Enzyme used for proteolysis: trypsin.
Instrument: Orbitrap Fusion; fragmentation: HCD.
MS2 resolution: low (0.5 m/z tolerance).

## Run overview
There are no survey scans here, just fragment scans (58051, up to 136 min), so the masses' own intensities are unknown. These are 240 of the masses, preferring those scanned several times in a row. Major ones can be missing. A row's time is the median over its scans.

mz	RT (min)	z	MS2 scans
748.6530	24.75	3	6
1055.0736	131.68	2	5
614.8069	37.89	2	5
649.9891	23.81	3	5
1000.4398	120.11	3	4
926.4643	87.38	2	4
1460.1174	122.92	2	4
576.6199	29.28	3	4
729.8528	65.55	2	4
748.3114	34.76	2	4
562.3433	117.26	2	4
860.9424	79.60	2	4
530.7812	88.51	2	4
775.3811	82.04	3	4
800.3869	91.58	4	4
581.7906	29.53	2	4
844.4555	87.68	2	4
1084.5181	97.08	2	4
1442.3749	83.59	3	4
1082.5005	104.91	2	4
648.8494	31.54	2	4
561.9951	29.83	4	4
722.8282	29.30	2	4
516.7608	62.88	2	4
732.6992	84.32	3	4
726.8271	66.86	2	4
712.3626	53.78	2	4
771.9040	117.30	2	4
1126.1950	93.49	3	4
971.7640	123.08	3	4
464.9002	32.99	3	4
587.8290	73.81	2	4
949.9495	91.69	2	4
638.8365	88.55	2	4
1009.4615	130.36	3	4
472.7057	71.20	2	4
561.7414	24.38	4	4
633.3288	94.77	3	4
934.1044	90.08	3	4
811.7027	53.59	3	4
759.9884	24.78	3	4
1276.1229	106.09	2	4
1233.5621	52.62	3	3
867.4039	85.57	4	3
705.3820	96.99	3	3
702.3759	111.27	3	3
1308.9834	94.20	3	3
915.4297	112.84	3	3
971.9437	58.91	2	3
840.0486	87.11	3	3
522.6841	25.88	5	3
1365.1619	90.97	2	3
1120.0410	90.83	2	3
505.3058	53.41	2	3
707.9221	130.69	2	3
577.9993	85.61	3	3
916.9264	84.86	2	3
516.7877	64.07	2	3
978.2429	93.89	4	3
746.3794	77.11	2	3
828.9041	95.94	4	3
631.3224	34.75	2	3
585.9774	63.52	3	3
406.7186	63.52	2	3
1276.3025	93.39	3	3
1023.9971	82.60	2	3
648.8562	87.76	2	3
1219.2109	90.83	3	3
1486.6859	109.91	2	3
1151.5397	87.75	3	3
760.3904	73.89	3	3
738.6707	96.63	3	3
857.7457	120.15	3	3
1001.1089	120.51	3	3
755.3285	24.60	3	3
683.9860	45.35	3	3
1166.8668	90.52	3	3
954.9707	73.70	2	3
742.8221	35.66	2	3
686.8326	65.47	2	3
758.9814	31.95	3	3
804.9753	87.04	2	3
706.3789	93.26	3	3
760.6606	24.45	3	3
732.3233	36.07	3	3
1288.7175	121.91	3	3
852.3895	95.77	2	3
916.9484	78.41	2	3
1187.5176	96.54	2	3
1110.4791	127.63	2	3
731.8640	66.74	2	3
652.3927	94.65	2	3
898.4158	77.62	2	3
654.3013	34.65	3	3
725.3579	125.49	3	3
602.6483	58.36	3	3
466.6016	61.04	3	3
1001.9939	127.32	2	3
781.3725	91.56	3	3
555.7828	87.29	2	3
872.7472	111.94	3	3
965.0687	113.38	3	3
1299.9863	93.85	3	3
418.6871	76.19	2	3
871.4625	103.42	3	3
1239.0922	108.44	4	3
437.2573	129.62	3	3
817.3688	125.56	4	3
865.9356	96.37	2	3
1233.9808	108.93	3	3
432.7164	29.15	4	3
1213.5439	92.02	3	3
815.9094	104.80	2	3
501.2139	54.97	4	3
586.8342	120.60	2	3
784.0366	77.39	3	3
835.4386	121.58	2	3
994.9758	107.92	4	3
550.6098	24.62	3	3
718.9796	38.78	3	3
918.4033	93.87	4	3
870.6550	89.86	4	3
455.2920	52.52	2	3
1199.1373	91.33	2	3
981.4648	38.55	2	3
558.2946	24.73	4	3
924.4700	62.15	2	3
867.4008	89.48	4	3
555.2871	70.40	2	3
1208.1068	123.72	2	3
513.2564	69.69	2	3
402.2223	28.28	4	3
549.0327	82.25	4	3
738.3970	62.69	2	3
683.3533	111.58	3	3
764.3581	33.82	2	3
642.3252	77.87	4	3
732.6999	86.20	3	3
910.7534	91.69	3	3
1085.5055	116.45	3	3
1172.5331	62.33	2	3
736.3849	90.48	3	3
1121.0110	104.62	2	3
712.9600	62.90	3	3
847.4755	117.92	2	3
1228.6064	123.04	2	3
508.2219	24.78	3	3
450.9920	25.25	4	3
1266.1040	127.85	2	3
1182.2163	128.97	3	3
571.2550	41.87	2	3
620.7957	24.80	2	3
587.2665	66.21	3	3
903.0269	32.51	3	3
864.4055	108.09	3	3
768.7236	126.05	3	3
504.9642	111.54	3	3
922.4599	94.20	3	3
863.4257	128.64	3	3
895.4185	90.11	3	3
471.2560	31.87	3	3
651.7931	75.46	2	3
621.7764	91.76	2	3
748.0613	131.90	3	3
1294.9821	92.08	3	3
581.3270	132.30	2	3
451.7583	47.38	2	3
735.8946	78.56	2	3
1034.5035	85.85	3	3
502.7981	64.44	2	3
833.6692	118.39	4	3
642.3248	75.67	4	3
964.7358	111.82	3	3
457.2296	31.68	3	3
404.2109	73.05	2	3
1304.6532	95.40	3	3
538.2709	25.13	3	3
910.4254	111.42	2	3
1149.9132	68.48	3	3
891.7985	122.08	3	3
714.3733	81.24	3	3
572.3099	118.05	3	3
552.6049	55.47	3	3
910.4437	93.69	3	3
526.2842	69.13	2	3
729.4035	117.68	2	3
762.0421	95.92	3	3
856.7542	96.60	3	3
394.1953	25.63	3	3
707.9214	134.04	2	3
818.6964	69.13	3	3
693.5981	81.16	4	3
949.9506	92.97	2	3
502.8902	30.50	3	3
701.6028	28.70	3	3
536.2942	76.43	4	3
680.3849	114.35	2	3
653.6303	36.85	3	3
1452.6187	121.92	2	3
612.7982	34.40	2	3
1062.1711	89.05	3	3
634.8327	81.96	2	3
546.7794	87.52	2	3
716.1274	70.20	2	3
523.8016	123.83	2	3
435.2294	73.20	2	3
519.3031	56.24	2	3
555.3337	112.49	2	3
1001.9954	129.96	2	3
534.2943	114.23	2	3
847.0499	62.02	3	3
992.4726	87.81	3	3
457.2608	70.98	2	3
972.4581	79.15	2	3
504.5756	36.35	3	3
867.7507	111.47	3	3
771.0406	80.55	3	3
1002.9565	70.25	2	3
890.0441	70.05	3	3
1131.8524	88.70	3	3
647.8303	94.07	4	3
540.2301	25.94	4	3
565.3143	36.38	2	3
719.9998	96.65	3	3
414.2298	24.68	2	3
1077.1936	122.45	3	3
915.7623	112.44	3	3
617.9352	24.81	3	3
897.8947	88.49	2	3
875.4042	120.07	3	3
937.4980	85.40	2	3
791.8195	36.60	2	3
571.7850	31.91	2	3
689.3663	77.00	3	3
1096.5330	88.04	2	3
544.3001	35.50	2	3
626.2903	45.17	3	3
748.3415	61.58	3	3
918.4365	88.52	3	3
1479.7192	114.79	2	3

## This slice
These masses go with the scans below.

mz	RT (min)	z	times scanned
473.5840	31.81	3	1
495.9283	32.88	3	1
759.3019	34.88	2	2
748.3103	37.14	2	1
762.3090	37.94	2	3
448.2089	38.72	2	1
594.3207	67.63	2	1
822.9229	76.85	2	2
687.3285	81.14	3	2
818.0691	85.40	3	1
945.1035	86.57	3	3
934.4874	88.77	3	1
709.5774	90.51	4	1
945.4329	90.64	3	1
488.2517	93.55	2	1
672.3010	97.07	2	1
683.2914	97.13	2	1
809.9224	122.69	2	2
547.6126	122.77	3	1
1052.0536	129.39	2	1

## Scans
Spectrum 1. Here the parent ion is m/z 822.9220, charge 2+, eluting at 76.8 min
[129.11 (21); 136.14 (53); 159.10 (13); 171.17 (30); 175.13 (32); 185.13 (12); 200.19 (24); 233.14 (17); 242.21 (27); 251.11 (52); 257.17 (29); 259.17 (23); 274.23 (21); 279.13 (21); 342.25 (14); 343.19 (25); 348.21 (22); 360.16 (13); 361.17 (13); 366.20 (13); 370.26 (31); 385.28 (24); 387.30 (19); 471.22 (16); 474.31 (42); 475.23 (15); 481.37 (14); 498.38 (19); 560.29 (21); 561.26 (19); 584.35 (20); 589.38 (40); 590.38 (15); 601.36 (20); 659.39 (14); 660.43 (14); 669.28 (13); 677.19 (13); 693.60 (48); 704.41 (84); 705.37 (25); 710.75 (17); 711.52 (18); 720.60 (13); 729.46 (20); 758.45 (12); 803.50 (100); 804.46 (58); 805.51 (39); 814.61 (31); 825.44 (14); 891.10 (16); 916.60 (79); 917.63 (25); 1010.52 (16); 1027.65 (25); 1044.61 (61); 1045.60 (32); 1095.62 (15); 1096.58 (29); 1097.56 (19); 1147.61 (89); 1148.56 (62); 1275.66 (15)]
Peak annotations: y(1) at 175.13, y(2) at 274.23, y(3) at 387.30, y(4) at 474.31, y(5) at 589.38, y(6) at 704.41, y(7) at 803.50, y(8) at 916.60, y(9) at 1044.61, y(10) at 1147.61, y(11) at 1275.66, b(2) at 171.17, b(3) at 242.21, b(4) at 370.26, b(5) at 498.38, b(6) at 601.36, b(7) at 729.46, y(2)-17 at 257.17, b(5)-17 at 481.37, b(6)-17 at 584.35, b(8)-17 at 825.44, a(4) at 342.25, y(4) isotope at 475.23, y(5) isotope at 590.38, y(6) isotope at 705.37, y(7) isotope at 804.46, y(8) isotope at 917.63, y(9) isotope at 1045.60, y(10) isotope at 1148.56
Candidate peptides:
1) LGAQQCQLVDDSLVR (confidence 90%)

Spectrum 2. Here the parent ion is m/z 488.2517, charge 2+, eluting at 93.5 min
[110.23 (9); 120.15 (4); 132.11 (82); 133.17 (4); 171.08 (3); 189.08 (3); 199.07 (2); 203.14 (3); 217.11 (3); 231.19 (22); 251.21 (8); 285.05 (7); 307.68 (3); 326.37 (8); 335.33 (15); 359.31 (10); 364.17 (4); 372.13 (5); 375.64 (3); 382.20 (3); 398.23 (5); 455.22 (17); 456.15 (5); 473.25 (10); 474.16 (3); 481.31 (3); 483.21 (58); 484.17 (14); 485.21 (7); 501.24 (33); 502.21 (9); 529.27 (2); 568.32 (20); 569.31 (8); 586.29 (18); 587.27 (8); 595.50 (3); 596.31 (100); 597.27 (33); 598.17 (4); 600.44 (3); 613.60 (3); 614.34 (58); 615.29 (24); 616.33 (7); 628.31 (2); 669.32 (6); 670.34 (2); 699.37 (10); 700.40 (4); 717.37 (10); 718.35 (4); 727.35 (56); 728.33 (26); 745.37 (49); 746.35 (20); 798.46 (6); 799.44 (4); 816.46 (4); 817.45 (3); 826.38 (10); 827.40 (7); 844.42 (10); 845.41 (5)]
Peak annotations: y(1) at 132.11, y(2) at 231.19, b(2) at 217.11, b(3) at 364.17, b(4) at 501.24, b(5) at 614.34, b(6) at 745.37, b(7) at 844.42, b(2)-18 at 199.07, b(4)-18 at 483.21, b(5)-18 at 596.31, b(6)-18 at 727.35, b(7)-18 at 826.38, a(2) at 189.08, a(4) at 473.25, a(5) at 586.29, a(6) at 717.37, a(7) at 816.46, Imm-H at 110.23, Imm-F at 120.15, b(4)-18 isotope at 484.17, b(4) isotope at 502.21, b(5)-18 isotope at 597.27, b(5) isotope at 615.29, b(6)-18 isotope at 728.33, b(6) isotope at 746.35, b(7)-18 isotope at 827.40, b(7) isotope at 845.41
Candidate peptides:
1) ESFHLMVL (confidence 99%)

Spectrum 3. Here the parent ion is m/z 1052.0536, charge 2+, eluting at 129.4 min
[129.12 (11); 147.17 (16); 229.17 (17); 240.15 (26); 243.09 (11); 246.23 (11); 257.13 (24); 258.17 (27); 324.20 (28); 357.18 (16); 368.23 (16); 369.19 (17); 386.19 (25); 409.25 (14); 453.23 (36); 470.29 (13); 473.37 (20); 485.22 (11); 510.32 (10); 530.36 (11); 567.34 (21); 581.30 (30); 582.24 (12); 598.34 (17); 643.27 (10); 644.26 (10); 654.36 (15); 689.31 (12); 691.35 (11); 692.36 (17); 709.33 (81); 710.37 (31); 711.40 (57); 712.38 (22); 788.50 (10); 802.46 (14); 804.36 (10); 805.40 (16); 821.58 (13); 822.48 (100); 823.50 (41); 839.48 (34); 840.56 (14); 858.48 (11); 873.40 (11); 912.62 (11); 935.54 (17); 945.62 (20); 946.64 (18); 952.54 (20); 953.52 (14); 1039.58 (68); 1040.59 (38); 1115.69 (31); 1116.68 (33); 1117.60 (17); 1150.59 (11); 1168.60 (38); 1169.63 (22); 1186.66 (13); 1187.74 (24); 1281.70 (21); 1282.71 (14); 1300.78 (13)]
Peak annotations: y(1) at 147.17, y(2) at 246.23, y(3) at 409.25, y(4) at 510.32, y(5) at 567.34, y(6) at 654.36, y(7) at 711.40, y(8) at 839.48, y(9) at 952.54, y(10) at 1039.58, y(11) at 1168.60, y(12) at 1281.70, b(3) at 324.20, b(4) at 453.23, b(5) at 581.30, b(6) at 709.33, b(7) at 822.48, b(8) at 935.54, y(1)-18 at 129.12, y(2)-17 at 229.17, y(11)-18 at 1150.59, b(6)-18 at 691.35, b(6)-17 at 692.36, b(7)-18 at 804.36, b(7)-17 at 805.40, b(5) isotope at 582.24, b(6) isotope at 710.37, y(7) isotope at 712.38, b(7) isotope at 823.50, y(8) isotope at 840.56, y(9) isotope at 953.52, y(10) isotope at 1040.59, y(11) isotope at 1169.63, y(12) isotope at 1282.71
Candidate peptides:
1) [Gln->pyro-Glu]-QLVEQQILESIQGSGTYVK (confidence 99%)

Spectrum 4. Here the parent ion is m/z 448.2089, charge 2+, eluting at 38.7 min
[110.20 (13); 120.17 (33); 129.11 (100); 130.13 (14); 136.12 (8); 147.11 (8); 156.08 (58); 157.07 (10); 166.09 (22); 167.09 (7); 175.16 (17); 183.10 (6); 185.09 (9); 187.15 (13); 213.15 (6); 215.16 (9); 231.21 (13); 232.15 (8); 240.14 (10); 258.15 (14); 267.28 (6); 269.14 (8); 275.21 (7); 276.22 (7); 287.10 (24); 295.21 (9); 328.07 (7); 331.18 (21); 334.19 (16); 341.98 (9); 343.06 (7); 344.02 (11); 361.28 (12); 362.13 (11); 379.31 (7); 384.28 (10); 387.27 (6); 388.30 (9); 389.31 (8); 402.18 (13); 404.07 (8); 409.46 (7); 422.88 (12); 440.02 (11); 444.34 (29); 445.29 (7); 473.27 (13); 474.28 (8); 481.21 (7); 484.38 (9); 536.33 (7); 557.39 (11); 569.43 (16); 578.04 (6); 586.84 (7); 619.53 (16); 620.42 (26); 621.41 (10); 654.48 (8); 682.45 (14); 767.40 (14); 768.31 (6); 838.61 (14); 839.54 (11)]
Peak annotations: y(1) at 156.08, y(2) at 287.10, y(3) at 402.18, y(4) at 473.27, y(5) at 620.42, y(6) at 767.40, b(2) at 276.22, y(2)-18 at 269.14, b(2)-18 at 258.15, Imm-H at 110.20, Imm-F at 120.17, y(5) isotope at 621.41, y(6) isotope at 768.31
Candidate peptides:
1) KFFADMH (confidence 99%)

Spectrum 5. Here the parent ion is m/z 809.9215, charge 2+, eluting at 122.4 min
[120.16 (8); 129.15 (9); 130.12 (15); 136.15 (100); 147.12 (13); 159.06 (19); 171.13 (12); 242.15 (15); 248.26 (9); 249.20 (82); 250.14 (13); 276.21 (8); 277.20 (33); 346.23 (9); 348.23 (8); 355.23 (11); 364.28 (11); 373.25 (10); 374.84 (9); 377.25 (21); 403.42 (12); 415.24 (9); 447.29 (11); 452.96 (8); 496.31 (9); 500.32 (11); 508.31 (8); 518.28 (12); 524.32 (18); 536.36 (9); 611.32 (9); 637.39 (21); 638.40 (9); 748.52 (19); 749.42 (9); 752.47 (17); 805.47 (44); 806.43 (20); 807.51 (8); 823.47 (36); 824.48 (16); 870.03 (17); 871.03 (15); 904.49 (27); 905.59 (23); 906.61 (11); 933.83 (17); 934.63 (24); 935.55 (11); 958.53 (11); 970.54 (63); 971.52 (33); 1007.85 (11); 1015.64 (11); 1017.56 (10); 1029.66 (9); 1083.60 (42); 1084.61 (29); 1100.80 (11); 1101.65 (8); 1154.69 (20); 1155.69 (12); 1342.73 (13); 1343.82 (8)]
Peak annotations: y(1) at 147.12, y(2) at 276.21, y(3) at 377.25, y(4) at 524.32, y(5) at 637.39, y(6) at 752.47, y(7) at 823.47, y(8) at 970.54, y(9) at 1083.60, y(10) at 1154.69, y(12) at 1342.73, b(2) at 277.20, b(3) at 364.28, b(5) at 536.36, y(1)-18 at 129.15, y(1)-17 at 130.12, y(7)-18 at 805.47, b(3)-18 at 346.23, b(4)-18 at 447.29, b(5)-18 at 518.28, a(2) at 249.20, a(5) at 508.31, Imm-F at 120.16, y(5) isotope at 638.40, y(7) isotope at 824.48, y(8) isotope at 971.52, y(9) isotope at 1084.61, y(10) isotope at 1155.69
Candidate peptides:
1) YLSTALFADLFTEK (confidence 99%)

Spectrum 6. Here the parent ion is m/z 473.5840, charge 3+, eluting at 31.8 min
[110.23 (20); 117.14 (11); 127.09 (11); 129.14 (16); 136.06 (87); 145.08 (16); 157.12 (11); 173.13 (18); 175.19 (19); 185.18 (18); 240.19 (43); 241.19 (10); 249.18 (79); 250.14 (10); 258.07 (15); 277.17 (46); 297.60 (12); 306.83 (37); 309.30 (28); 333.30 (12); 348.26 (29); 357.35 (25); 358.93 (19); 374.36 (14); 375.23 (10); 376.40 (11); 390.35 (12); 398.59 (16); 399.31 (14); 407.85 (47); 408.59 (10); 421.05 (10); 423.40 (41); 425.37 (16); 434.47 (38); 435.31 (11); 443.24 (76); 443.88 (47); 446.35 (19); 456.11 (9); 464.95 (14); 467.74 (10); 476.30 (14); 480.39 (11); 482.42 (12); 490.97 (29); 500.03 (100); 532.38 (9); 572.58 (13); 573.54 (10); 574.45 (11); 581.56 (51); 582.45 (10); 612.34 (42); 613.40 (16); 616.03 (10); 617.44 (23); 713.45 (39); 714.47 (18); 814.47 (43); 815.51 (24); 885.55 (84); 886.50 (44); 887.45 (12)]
Peak annotations: y(1) at 175.19, y(3) at 374.36, y(5) at 612.34, y(5)^2+ at 306.83, y(6) at 713.45, y(6)^2+ at 357.35, y(7) at 814.47, y(7)^2+ at 407.85, y(8) at 885.55, y(8)^2+ at 443.24, y(9)^2+ at 500.03, y(10)^2+ at 581.56, b(2) at 145.08, y(1)-18 at 157.12, b(2)-18 at 127.09, b(3)-18 at 240.19, a(2) at 117.14, precursor-18^3+ at 467.74, Imm-H at 110.23, Imm-Y at 136.06, y(5) isotope at 613.40, y(6) isotope at 714.47, y(7) isotope at 815.51, y(8) isotope at 886.50
Candidate peptides:
1) GSLYIATTHTQAR (confidence 99%)

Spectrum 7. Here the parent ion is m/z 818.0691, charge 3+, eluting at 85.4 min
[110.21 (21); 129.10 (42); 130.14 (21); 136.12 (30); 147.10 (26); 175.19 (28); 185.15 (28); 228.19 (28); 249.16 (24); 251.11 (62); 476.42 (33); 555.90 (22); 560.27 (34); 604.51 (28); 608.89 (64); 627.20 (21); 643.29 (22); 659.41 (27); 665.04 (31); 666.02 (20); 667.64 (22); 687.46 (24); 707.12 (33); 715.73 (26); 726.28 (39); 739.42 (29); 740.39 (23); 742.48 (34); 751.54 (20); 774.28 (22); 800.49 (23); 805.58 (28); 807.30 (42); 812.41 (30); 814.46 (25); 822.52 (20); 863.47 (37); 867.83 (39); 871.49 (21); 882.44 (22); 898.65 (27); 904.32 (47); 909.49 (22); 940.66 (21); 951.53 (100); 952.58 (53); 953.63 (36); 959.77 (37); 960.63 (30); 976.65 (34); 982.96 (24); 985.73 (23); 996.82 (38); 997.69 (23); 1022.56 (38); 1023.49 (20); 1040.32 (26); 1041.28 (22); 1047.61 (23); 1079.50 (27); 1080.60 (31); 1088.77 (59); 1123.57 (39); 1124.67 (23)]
Peak annotations: y(1) at 175.19, y(7) at 739.42, y(9) at 951.53, y(9)^2+ at 476.42, y(10) at 1022.56, y(11) at 1123.57, y(13)^2+ at 687.46, y(17)^2+ at 898.65, y(19)^2+ at 996.82, b(2) at 249.16, b(8) at 909.49, b(10) at 1079.50, b(11)^2+ at 608.89, b(13)^2+ at 715.73, b(14)^2+ at 751.54, b(13)-18^2+ at 707.12, y(19)^3+ or b(12)^2+ at 665.04, precursor-18^3+ at 812.41, Imm-H at 110.21, Imm-Y at 136.12, y(9) isotope at 952.58, y(10) isotope at 1023.49, y(11) isotope at 1124.67
Candidate peptides:
1) FTPS[Formyl]PVHDGLHLTAPDGSSAYVR (confidence 55%)
2) FT[Formyl]PSPVHDGLHLTAPDGSSAYVR (confidence 15%)
3) [Formyl]-FTPSPVHDGLHLTAPDGSSAYVR (confidence 10%)
Localization is not certain.

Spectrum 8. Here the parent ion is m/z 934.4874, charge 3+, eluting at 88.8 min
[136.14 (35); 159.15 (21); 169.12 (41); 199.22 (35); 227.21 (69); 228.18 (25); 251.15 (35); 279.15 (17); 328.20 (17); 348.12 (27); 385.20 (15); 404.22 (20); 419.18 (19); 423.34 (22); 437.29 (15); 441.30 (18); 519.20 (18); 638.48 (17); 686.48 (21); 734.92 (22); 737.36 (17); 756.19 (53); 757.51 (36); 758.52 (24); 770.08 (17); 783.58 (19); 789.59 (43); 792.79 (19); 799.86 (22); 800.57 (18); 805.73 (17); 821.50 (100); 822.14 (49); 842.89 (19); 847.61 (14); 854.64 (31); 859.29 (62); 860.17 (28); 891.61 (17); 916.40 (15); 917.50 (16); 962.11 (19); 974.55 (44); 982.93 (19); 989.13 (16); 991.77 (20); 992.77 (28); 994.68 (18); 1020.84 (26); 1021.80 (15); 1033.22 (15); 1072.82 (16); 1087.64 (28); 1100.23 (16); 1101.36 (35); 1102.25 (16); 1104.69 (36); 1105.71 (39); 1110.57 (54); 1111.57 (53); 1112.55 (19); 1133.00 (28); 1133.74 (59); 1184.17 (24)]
Peak annotations: y(4) at 404.22, y(5) at 519.20, y(14)^2+ at 842.89, y(17)^2+ at 992.77, y(18)^2+ at 1020.84, y(20)^3+ at 737.36, y(21)^2+ at 1133.74, y(21)^3+ at 756.19, y(23)^3+ at 821.50, y(24)^3+ at 859.29, b(2) at 227.21, b(4) at 437.29, b(9)-18 at 800.57, a(2) at 199.22, Imm-Y at 136.14
Candidate peptides:
1) LILPVGPAGGNQM[Oxidation]LEQ[Deamidated]YDKLQDGSIK (confidence 15%)
2) LILPVGPAGGNQM[Oxidation]LEQYDKLQ[Deamidated]DGSIK (confidence 15%)
3) LILPVGPAGGN[Deamidated]QM[Oxidation]LEQYDKLQDGSIK (confidence 15%)
4) LILPVGPAGGNQM[Oxidation]LEQYDKLQDGSIK selected as M+1 (confidence 15%)

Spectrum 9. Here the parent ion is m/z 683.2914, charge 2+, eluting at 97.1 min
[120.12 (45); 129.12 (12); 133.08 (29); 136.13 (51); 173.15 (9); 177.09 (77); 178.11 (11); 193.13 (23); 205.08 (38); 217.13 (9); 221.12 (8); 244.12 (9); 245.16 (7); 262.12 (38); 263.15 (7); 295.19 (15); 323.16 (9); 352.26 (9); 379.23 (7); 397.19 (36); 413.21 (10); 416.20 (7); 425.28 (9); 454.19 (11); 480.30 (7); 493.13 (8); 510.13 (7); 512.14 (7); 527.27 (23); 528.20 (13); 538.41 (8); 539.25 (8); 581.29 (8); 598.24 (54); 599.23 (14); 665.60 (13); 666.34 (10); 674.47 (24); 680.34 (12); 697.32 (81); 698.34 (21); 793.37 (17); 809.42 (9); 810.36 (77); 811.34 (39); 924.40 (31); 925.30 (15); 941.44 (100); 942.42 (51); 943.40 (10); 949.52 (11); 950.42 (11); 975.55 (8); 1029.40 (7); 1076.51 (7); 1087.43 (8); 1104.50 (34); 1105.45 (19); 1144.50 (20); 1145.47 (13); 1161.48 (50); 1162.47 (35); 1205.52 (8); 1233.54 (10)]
Peak annotations: y(1) at 133.08, y(3) at 413.21, y(4) at 527.27, y(5) at 598.24, y(6) at 697.32, y(7) at 810.36, y(8) at 941.44, y(9) at 1104.50, y(10) at 1161.48, b(2) at 205.08, b(4) at 425.28, b(11) at 1233.54, y(4)-17 at 510.13, y(5)-17 at 581.29, y(6)-17 at 680.34, y(7)-17 at 793.37, y(8)-17 at 924.40, y(10)-17 at 1144.50, a(2) at 177.09, a(4) at 397.19, a(10) at 1076.51, a(11) at 1205.52, b(3)-18 or y(2)-18 at 244.12, y(2) or b(3) at 262.12, b(10)-17 or y(9)-17 at 1087.43, precursor-18^2+ at 674.47, Imm-F at 120.12, Imm-Y at 136.13, y(5) isotope at 599.23, y(6) isotope at 698.34, y(7) isotope at 811.34, y(8)-17 isotope at 925.30, y(8) isotope at 942.42, y(9) isotope at 1105.45, y(10)-17 isotope at 1145.47, y(10) isotope at 1162.47
Candidate peptides:
1) GFGYMLVANEEN, carrying a sodium ion in place of a proton (+21.982 Da) at an undetermined site (confidence 90%)

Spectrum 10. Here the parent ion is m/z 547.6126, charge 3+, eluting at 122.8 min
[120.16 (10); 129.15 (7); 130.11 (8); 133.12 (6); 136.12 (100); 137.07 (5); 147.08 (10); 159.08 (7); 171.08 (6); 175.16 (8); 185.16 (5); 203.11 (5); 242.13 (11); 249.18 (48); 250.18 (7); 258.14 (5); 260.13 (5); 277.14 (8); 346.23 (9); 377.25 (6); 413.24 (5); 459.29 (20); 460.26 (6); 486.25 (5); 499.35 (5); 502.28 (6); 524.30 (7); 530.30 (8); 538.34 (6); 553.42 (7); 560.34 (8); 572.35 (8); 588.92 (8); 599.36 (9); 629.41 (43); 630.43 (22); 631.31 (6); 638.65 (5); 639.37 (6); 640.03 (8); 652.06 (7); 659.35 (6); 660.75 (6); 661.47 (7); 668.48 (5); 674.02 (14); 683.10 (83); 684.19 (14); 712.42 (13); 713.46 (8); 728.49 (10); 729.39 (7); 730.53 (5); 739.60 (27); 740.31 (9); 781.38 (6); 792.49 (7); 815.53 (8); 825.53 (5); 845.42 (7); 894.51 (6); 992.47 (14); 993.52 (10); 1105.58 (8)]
Relative to scan 5, this peptide measures about 21.99 Da heavier. Shared peaks include scan 5's b(2), y(1), y(3) and y(4). Shifted by that mass: that scan's y(7) to 845.42, y(8) to 992.47, y(9) to 1105.58.
Peak annotations: y(1) at 147.08, y(3) at 377.25, y(4) at 524.30, y(7) at 845.42, y(8) at 992.47, y(9) at 1105.58, y(9)^2+ at 553.42, y(10)^2+ at 588.92, y(11)^2+ at 639.37, y(12)^2+ at 683.10, y(13)^2+ at 739.60, b(2) at 277.14, y(1)-18 at 129.15, y(2)-18 at 258.14, y(12)-18^2+ at 674.02, b(3)-18 at 346.23, a(2) at 249.18, Imm-F at 120.16, Imm-Y at 136.12, y(8) isotope at 993.52
Candidate peptides:
1) YLSTALFADLFTEK + a sodium ion in place of a proton (+21.982 Da) (site open) (confidence 90%)

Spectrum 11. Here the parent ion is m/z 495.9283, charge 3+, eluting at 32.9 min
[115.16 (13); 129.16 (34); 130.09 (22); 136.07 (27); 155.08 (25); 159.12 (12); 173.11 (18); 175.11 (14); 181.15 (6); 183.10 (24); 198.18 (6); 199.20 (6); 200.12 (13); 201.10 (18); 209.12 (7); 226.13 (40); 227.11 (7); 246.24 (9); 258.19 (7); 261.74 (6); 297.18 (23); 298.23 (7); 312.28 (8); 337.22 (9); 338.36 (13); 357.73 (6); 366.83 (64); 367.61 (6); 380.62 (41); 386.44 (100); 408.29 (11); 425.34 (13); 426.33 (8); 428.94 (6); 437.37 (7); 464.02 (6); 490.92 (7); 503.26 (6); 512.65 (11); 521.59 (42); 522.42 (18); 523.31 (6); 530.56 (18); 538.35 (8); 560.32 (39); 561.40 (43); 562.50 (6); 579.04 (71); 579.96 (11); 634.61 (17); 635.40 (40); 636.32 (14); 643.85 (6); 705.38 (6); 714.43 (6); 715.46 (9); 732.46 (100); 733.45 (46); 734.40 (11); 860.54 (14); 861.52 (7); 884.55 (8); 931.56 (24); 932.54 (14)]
Peak annotations: y(1) at 175.11, y(2) at 338.36, y(3) at 437.37, y(4) at 538.35, y(5) at 635.40, y(6) at 732.46, y(6)^2+ at 366.83, y(7) at 860.54, y(8) at 931.56, y(9)^2+ at 530.56, y(10)^2+ at 579.04, y(10)^3+ at 386.44, b(2) at 201.10, y(6)-18 at 714.43, y(6)-18^2+ at 357.73, y(11)-18^2+ at 634.61, b(2)-18 at 183.10, a(2) at 173.11, Imm-Y at 136.07, y(5) isotope at 636.32, y(6) isotope at 733.45, y(7) isotope at 861.52, y(8) isotope at 932.54
Candidate peptides:
1) EAEPQAKPPTVYR (confidence 99%)

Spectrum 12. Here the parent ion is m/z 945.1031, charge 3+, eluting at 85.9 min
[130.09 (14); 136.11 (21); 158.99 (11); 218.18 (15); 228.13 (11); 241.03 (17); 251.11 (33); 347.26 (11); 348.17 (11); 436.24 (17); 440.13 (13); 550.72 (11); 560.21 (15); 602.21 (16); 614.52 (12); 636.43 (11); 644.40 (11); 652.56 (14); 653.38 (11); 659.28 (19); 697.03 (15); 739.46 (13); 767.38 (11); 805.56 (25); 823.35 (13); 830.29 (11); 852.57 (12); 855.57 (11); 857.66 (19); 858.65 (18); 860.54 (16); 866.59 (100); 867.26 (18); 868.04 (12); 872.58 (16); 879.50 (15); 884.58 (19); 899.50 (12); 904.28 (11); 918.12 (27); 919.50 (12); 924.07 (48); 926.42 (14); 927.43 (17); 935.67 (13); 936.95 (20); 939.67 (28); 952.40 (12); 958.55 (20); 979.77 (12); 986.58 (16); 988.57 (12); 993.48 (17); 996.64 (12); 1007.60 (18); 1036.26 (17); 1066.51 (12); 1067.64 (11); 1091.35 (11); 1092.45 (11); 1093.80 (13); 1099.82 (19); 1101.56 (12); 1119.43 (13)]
Peak annotations: y(2) at 218.18, y(3) at 347.26, y(10) at 1066.51, y(18)^2+ at 958.55, b(2) at 241.03, b(16)^2+ at 884.58, y(1)-17 at 130.09, b(4)-18^2+ at 251.11, Imm-Y at 136.11
Candidate peptides:
1) HCMM[+15.9949]NGLDSIGLTLQHDDAIAAYEAK (confidence 50%)
2) HCM[+15.9949]MNGLDSIGLTLQHDDAIAAYEAK (confidence 40%)
Localization is not certain.

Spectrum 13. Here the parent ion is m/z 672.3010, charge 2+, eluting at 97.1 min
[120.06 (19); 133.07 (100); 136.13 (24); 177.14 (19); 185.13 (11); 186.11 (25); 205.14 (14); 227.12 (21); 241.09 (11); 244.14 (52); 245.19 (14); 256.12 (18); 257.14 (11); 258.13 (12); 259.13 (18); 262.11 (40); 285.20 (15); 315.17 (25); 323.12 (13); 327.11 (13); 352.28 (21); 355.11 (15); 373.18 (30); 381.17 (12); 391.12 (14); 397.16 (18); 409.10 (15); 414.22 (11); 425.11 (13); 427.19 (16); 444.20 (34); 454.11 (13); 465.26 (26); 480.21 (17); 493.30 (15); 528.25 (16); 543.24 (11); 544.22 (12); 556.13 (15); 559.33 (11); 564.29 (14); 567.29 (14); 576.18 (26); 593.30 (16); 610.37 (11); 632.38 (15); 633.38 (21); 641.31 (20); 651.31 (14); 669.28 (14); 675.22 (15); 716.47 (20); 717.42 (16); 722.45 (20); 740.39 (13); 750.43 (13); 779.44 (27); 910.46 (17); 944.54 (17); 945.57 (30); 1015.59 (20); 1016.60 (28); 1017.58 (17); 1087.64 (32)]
Relative to scan 9, the neutral mass is about 21.98 Da lighter. Shared peaks include that scan's b(2), b(4) and y(1). Moved by the same mass: scan 9's y(3) to 391.12, y(5) to 576.18, y(6) to 675.22.
Peak annotations: y(1) at 133.07, y(3) at 391.12, y(5) at 576.18, y(6) at 675.22, b(2) at 205.14, b(4) at 425.11, b(5) at 556.13, b(6) at 669.28, y(3)-18 at 373.18, b(3)-18 at 244.14, b(6)-18 at 651.31, b(7)-18 at 750.43, a(2) at 177.14, a(4) at 397.16, a(5) at 528.25, y(2) or b(3) at 262.11, Imm-F at 120.06, Imm-Y at 136.13
Candidate peptides:
1) GFGYMLVANEEN (confidence 99%)

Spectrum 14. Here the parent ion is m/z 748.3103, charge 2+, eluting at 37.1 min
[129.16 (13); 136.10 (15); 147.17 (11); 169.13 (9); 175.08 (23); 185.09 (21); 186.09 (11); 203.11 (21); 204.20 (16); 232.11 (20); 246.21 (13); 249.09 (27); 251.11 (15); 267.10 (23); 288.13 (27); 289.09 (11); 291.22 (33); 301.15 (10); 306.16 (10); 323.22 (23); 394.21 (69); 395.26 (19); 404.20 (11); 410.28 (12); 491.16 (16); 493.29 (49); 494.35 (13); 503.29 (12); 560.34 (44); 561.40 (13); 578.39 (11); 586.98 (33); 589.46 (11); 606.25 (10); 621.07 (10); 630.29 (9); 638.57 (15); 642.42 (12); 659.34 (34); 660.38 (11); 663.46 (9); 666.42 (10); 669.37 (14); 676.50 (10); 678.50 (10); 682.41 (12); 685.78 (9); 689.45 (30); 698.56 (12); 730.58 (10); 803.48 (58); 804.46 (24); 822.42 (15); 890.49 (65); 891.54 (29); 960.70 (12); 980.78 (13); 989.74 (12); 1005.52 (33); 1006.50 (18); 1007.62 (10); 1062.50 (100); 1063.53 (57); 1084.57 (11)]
Peak annotations: y(1) at 147.17, y(2) at 204.20, y(3) at 291.22, y(4) at 394.21, y(5) at 493.29, y(7) at 689.45, y(9) at 803.48, y(10) at 890.49, y(11) at 1005.52, y(11)^2+ at 503.29, y(12) at 1062.50, b(2) at 203.11, b(3) at 306.16, b(5) at 491.16, b(6) at 606.25, y(1)-18 at 129.16, y(13)-18^2+ at 586.98, b(2)-18 at 185.09, b(3)-18 at 288.13, b(12)-18 at 1084.57, a(2) at 175.08, y(4) isotope at 395.26, y(5) isotope at 494.35, y(9) isotope at 804.46, y(10) isotope at 891.54, y(11) isotope at 1006.50, y(12) isotope at 1063.53
Candidate peptides:
1) DSCQGDSGGPVVCSGK (confidence 90%)

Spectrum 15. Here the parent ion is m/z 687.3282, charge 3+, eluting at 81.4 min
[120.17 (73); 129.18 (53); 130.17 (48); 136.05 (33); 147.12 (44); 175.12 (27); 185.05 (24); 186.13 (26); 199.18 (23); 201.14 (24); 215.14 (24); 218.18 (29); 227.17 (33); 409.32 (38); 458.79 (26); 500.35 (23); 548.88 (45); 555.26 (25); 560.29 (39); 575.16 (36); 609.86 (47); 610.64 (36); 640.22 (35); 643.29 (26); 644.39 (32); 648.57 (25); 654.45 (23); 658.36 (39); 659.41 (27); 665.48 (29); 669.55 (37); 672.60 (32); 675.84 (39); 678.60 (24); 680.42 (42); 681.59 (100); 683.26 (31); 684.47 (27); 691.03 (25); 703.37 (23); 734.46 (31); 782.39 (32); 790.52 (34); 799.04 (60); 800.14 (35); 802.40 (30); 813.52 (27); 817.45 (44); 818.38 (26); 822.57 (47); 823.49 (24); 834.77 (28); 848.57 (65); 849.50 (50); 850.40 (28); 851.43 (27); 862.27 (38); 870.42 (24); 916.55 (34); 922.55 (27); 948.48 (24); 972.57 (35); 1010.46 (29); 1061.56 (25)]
Peak annotations: y(1) at 147.12, y(2) at 218.18, y(6) at 680.42, y(7) at 817.45, y(7)^2+ at 409.32, y(8) at 916.55, y(8)^2+ at 458.79, y(11)^2+ at 640.22, y(14)^2+ at 822.57, y(14)^3+ at 548.88, y(17)^3+ at 644.39, b(6) at 683.26, b(7) at 782.39, b(12)^2+ at 691.03, b(13)^2+ at 734.46, b(14)^2+ at 799.04, b(15)^2+ at 848.57, y(1)-18 at 129.18, y(2)-17 at 201.14, y(14)-18^2+ at 813.52, b(17)-18^2+ at 948.48, precursor-18^3+ at 681.59, Imm-F at 120.17, y(7) isotope at 818.38
Candidate peptides:
1) [Formyl]-TTGEHEVSFQVHSEVFAK (confidence 40%)
2) TT[Formyl]GEHEVSFQVHSEVFAK (confidence 20%)
3) T[Formyl]TGEHEVSFQVHSEVFAK (confidence 10%)
Localization is not certain.

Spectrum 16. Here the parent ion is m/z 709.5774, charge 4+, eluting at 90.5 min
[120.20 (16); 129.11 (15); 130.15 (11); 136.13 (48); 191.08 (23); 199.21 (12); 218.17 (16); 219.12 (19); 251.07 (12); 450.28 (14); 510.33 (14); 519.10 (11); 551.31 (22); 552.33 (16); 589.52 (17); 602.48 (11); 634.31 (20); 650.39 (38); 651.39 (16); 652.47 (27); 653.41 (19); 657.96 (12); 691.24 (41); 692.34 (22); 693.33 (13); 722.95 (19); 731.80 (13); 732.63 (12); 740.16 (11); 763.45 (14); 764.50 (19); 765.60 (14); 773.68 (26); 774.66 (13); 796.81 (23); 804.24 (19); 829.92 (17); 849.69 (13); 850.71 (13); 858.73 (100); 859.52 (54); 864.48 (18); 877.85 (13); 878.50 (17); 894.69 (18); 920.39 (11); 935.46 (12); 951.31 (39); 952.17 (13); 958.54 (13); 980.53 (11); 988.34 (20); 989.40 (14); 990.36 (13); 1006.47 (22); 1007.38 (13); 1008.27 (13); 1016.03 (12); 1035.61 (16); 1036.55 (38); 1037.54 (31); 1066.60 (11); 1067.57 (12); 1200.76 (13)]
Peak annotations: y(2) at 218.17, y(4) at 510.33, y(6) at 652.47, y(9) at 951.31, y(10) at 1066.60, y(11)^2+ at 602.48, y(13)^2+ at 722.95, y(14)^2+ at 773.68, y(15)^2+ at 829.92, y(16)^2+ at 858.73, y(18)^2+ at 958.54, y(19)^2+ at 1016.03, b(4) at 519.10, b(5) at 634.31, b(6) at 691.24, b(7) at 804.24, b(9) at 1006.47, b(19)^2+ at 1035.61, y(1)-18 at 129.11, b(9)-18 at 988.34, Imm-Y at 136.13, b(6) isotope at 692.34, y(9) isotope at 952.17, b(9) isotope at 1007.38
Candidate peptides:
1) HCMM[+15.9949]N[+0.9840]GLDSIGLTLQHDDAIAAYEAK selected as M+1 (confidence 90%)

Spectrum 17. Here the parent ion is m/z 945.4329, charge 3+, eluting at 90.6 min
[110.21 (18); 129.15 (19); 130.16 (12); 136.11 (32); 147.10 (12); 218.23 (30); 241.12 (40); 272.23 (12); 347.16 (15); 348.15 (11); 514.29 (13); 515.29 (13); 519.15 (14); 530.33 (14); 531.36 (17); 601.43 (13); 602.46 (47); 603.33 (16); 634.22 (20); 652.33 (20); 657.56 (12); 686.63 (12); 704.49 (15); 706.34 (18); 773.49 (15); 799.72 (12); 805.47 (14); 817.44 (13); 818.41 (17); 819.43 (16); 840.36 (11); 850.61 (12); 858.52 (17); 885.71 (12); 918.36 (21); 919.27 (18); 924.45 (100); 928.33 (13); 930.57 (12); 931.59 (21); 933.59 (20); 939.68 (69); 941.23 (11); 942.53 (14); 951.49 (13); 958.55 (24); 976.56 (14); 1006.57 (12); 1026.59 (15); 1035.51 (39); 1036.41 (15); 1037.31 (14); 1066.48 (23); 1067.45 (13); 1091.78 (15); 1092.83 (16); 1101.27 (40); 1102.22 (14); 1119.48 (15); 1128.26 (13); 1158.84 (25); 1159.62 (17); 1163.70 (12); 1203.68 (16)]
Peak annotations: y(1) at 147.10, y(2) at 218.23, y(3) at 347.16, y(6) at 652.33, y(9) at 951.49, y(10) at 1066.48, y(11) at 1203.68, y(11)^2+ at 602.46, y(14)^2+ at 773.49, y(16)^2+ at 858.52, y(18)^2+ at 958.55, y(21)^2+ at 1101.27, y(22)^2+ at 1158.84, b(2) at 241.12, b(4) at 519.15, b(5) at 634.22, b(10) at 1119.48, b(17)^2+ at 942.53, b(19)^2+ at 1035.51, y(1)-18 at 129.15, y(8)-18 at 818.41, b(19)-18^2+ at 1026.59, precursor-18^3+ at 939.68, Imm-Y at 136.11, y(10) isotope at 1067.45
Candidate peptides:
1) HCMM[+15.9949]N[+0.9840]GLDSIGLTLQHDDAIAAYEAK (confidence 50%)
2) HCM[+15.9949]MN[+0.9840]GLDSIGLTLQHDDAIAAYEAK (confidence 40%)
Localization is not certain.

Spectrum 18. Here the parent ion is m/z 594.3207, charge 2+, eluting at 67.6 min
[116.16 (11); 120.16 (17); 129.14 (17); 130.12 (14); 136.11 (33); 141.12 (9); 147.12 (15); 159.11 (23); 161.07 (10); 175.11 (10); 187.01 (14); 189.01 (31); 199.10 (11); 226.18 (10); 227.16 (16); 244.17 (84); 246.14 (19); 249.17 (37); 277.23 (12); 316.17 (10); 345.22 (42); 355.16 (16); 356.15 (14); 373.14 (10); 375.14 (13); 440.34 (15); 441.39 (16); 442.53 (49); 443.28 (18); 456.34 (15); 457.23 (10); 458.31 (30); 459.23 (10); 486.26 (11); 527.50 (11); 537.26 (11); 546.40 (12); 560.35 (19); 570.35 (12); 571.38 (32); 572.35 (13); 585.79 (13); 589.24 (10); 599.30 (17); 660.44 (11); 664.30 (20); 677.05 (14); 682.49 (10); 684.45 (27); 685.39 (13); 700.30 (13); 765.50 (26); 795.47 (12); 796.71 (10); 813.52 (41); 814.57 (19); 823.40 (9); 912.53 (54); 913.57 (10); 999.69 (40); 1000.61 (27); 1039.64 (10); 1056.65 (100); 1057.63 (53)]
Peak annotations: y(1) at 147.12, y(2) at 244.17, y(3) at 345.22, y(4) at 458.31, y(5) at 571.38, y(6) at 684.45, y(7) at 813.52, y(9) at 999.69, y(10) at 1056.65, b(2) at 189.01, b(3) at 246.14, b(4) at 375.14, y(1)-18 at 129.14, y(2)-18 at 226.18, y(2)-17 at 227.16, y(4)-18 at 440.34, y(7)-18 at 795.47, b(5)-18 at 486.26, b(6)-18 at 599.30, a(2) at 161.07, a(6) at 589.24, y(4) isotope at 459.23, y(5) isotope at 572.35, y(6) isotope at 685.39, y(7) isotope at 814.57, y(9) isotope at 1000.61, y(10) isotope at 1057.63
Candidate peptides:
1) MGGEELILTPK (confidence 99%)

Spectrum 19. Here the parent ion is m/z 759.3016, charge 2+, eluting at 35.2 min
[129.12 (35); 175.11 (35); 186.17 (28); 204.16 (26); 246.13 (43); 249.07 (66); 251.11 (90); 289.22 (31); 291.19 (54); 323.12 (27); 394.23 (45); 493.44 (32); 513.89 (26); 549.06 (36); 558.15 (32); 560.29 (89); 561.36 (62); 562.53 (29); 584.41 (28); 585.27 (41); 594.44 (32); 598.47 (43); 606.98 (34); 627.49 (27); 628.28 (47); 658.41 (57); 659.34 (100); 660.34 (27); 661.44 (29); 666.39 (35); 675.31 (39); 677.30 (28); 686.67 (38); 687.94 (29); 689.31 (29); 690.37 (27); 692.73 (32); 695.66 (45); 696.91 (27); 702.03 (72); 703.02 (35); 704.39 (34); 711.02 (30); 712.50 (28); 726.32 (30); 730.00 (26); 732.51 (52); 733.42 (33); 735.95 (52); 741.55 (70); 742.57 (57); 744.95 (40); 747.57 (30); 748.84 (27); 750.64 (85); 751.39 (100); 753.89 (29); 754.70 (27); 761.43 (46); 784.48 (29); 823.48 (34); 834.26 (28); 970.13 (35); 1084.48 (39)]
Peak annotations: y(2) at 204.16, y(3) at 291.19, y(4) at 394.23, y(5) at 493.44, y(7) at 689.31, y(12) at 1084.48, y(13)^2+ at 606.98, y(14)^2+ at 658.41, y(15)^2+ at 702.03, b(6) at 628.28, y(1)-18 at 129.12, y(2)-18 at 186.17, a(2) at 175.11, precursor-18^2+ at 750.64
Candidate peptides:
1) DSCQGDSGGPVVCSGK and a sodium ion in place of a proton (+21.982 Da), position not fixed by the fragments (confidence 40%)

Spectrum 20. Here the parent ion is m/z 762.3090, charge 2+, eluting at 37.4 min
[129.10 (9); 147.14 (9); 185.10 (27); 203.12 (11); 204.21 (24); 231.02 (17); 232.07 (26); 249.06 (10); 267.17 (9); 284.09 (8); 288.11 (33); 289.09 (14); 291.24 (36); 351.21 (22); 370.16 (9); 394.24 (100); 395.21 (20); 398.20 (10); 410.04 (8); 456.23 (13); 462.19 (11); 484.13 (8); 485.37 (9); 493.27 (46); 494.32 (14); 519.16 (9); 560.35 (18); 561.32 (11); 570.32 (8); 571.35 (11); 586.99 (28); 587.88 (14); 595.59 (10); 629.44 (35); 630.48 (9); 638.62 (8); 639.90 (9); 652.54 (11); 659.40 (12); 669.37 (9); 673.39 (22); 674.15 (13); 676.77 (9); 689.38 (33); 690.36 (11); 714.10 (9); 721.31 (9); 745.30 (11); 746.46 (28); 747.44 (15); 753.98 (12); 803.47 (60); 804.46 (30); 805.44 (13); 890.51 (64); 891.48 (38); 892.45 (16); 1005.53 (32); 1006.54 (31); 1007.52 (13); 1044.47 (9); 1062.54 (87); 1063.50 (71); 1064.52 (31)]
Peak annotations: no assignments
Candidate peptides: no peptide assigned

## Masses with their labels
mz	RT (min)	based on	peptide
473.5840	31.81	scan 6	GSLYIATTHTQAR
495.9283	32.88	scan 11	EAEPQAKPPTVYR
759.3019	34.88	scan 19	DSCQGDSGGPVVCSGK and a sodium ion in place of a proton (+21.982 Da), position not fixed by the fragments (only a guess)
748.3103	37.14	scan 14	DSCQGDSGGPVVCSGK
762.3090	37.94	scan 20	unknown
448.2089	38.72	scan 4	KFFADMH
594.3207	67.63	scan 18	MGGEELILTPK
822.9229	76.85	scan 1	LGAQQCQLVDDSLVR
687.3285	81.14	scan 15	[Formyl]-TTGEHEVSFQVHSEVFAK (only a guess)
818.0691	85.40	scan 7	FTPS[Formyl]PVHDGLHLTAPDGSSAYVR (uncertain)
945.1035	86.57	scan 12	HCMM[+15.9949]NGLDSIGLTLQHDDAIAAYEAK (site uncertain)
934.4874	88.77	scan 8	LILPVGPAGGNQM[Oxidation]LEQ[Deamidated]YDKLQDGSIK (only a guess)
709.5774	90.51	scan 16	HCMM[+15.9949]N[+0.9840]GLDSIGLTLQHDDAIAAYEAK selected as M+1
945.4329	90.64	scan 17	HCMM[+15.9949]N[+0.9840]GLDSIGLTLQHDDAIAAYEAK (site uncertain)
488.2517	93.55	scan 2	ESFHLMVL
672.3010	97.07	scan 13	GFGYMLVANEEN
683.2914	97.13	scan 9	GFGYMLVANEEN with a sodium ion in place of a proton (+21.982 Da) (unlocalised)
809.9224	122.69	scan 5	YLSTALFADLFTEK
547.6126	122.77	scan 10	YLSTALFADLFTEK and a sodium ion in place of a proton (+21.982 Da), position not fixed by the fragments
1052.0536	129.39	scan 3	[Gln->pyro-Glu]-QLVEQQILESIQGSGTYVK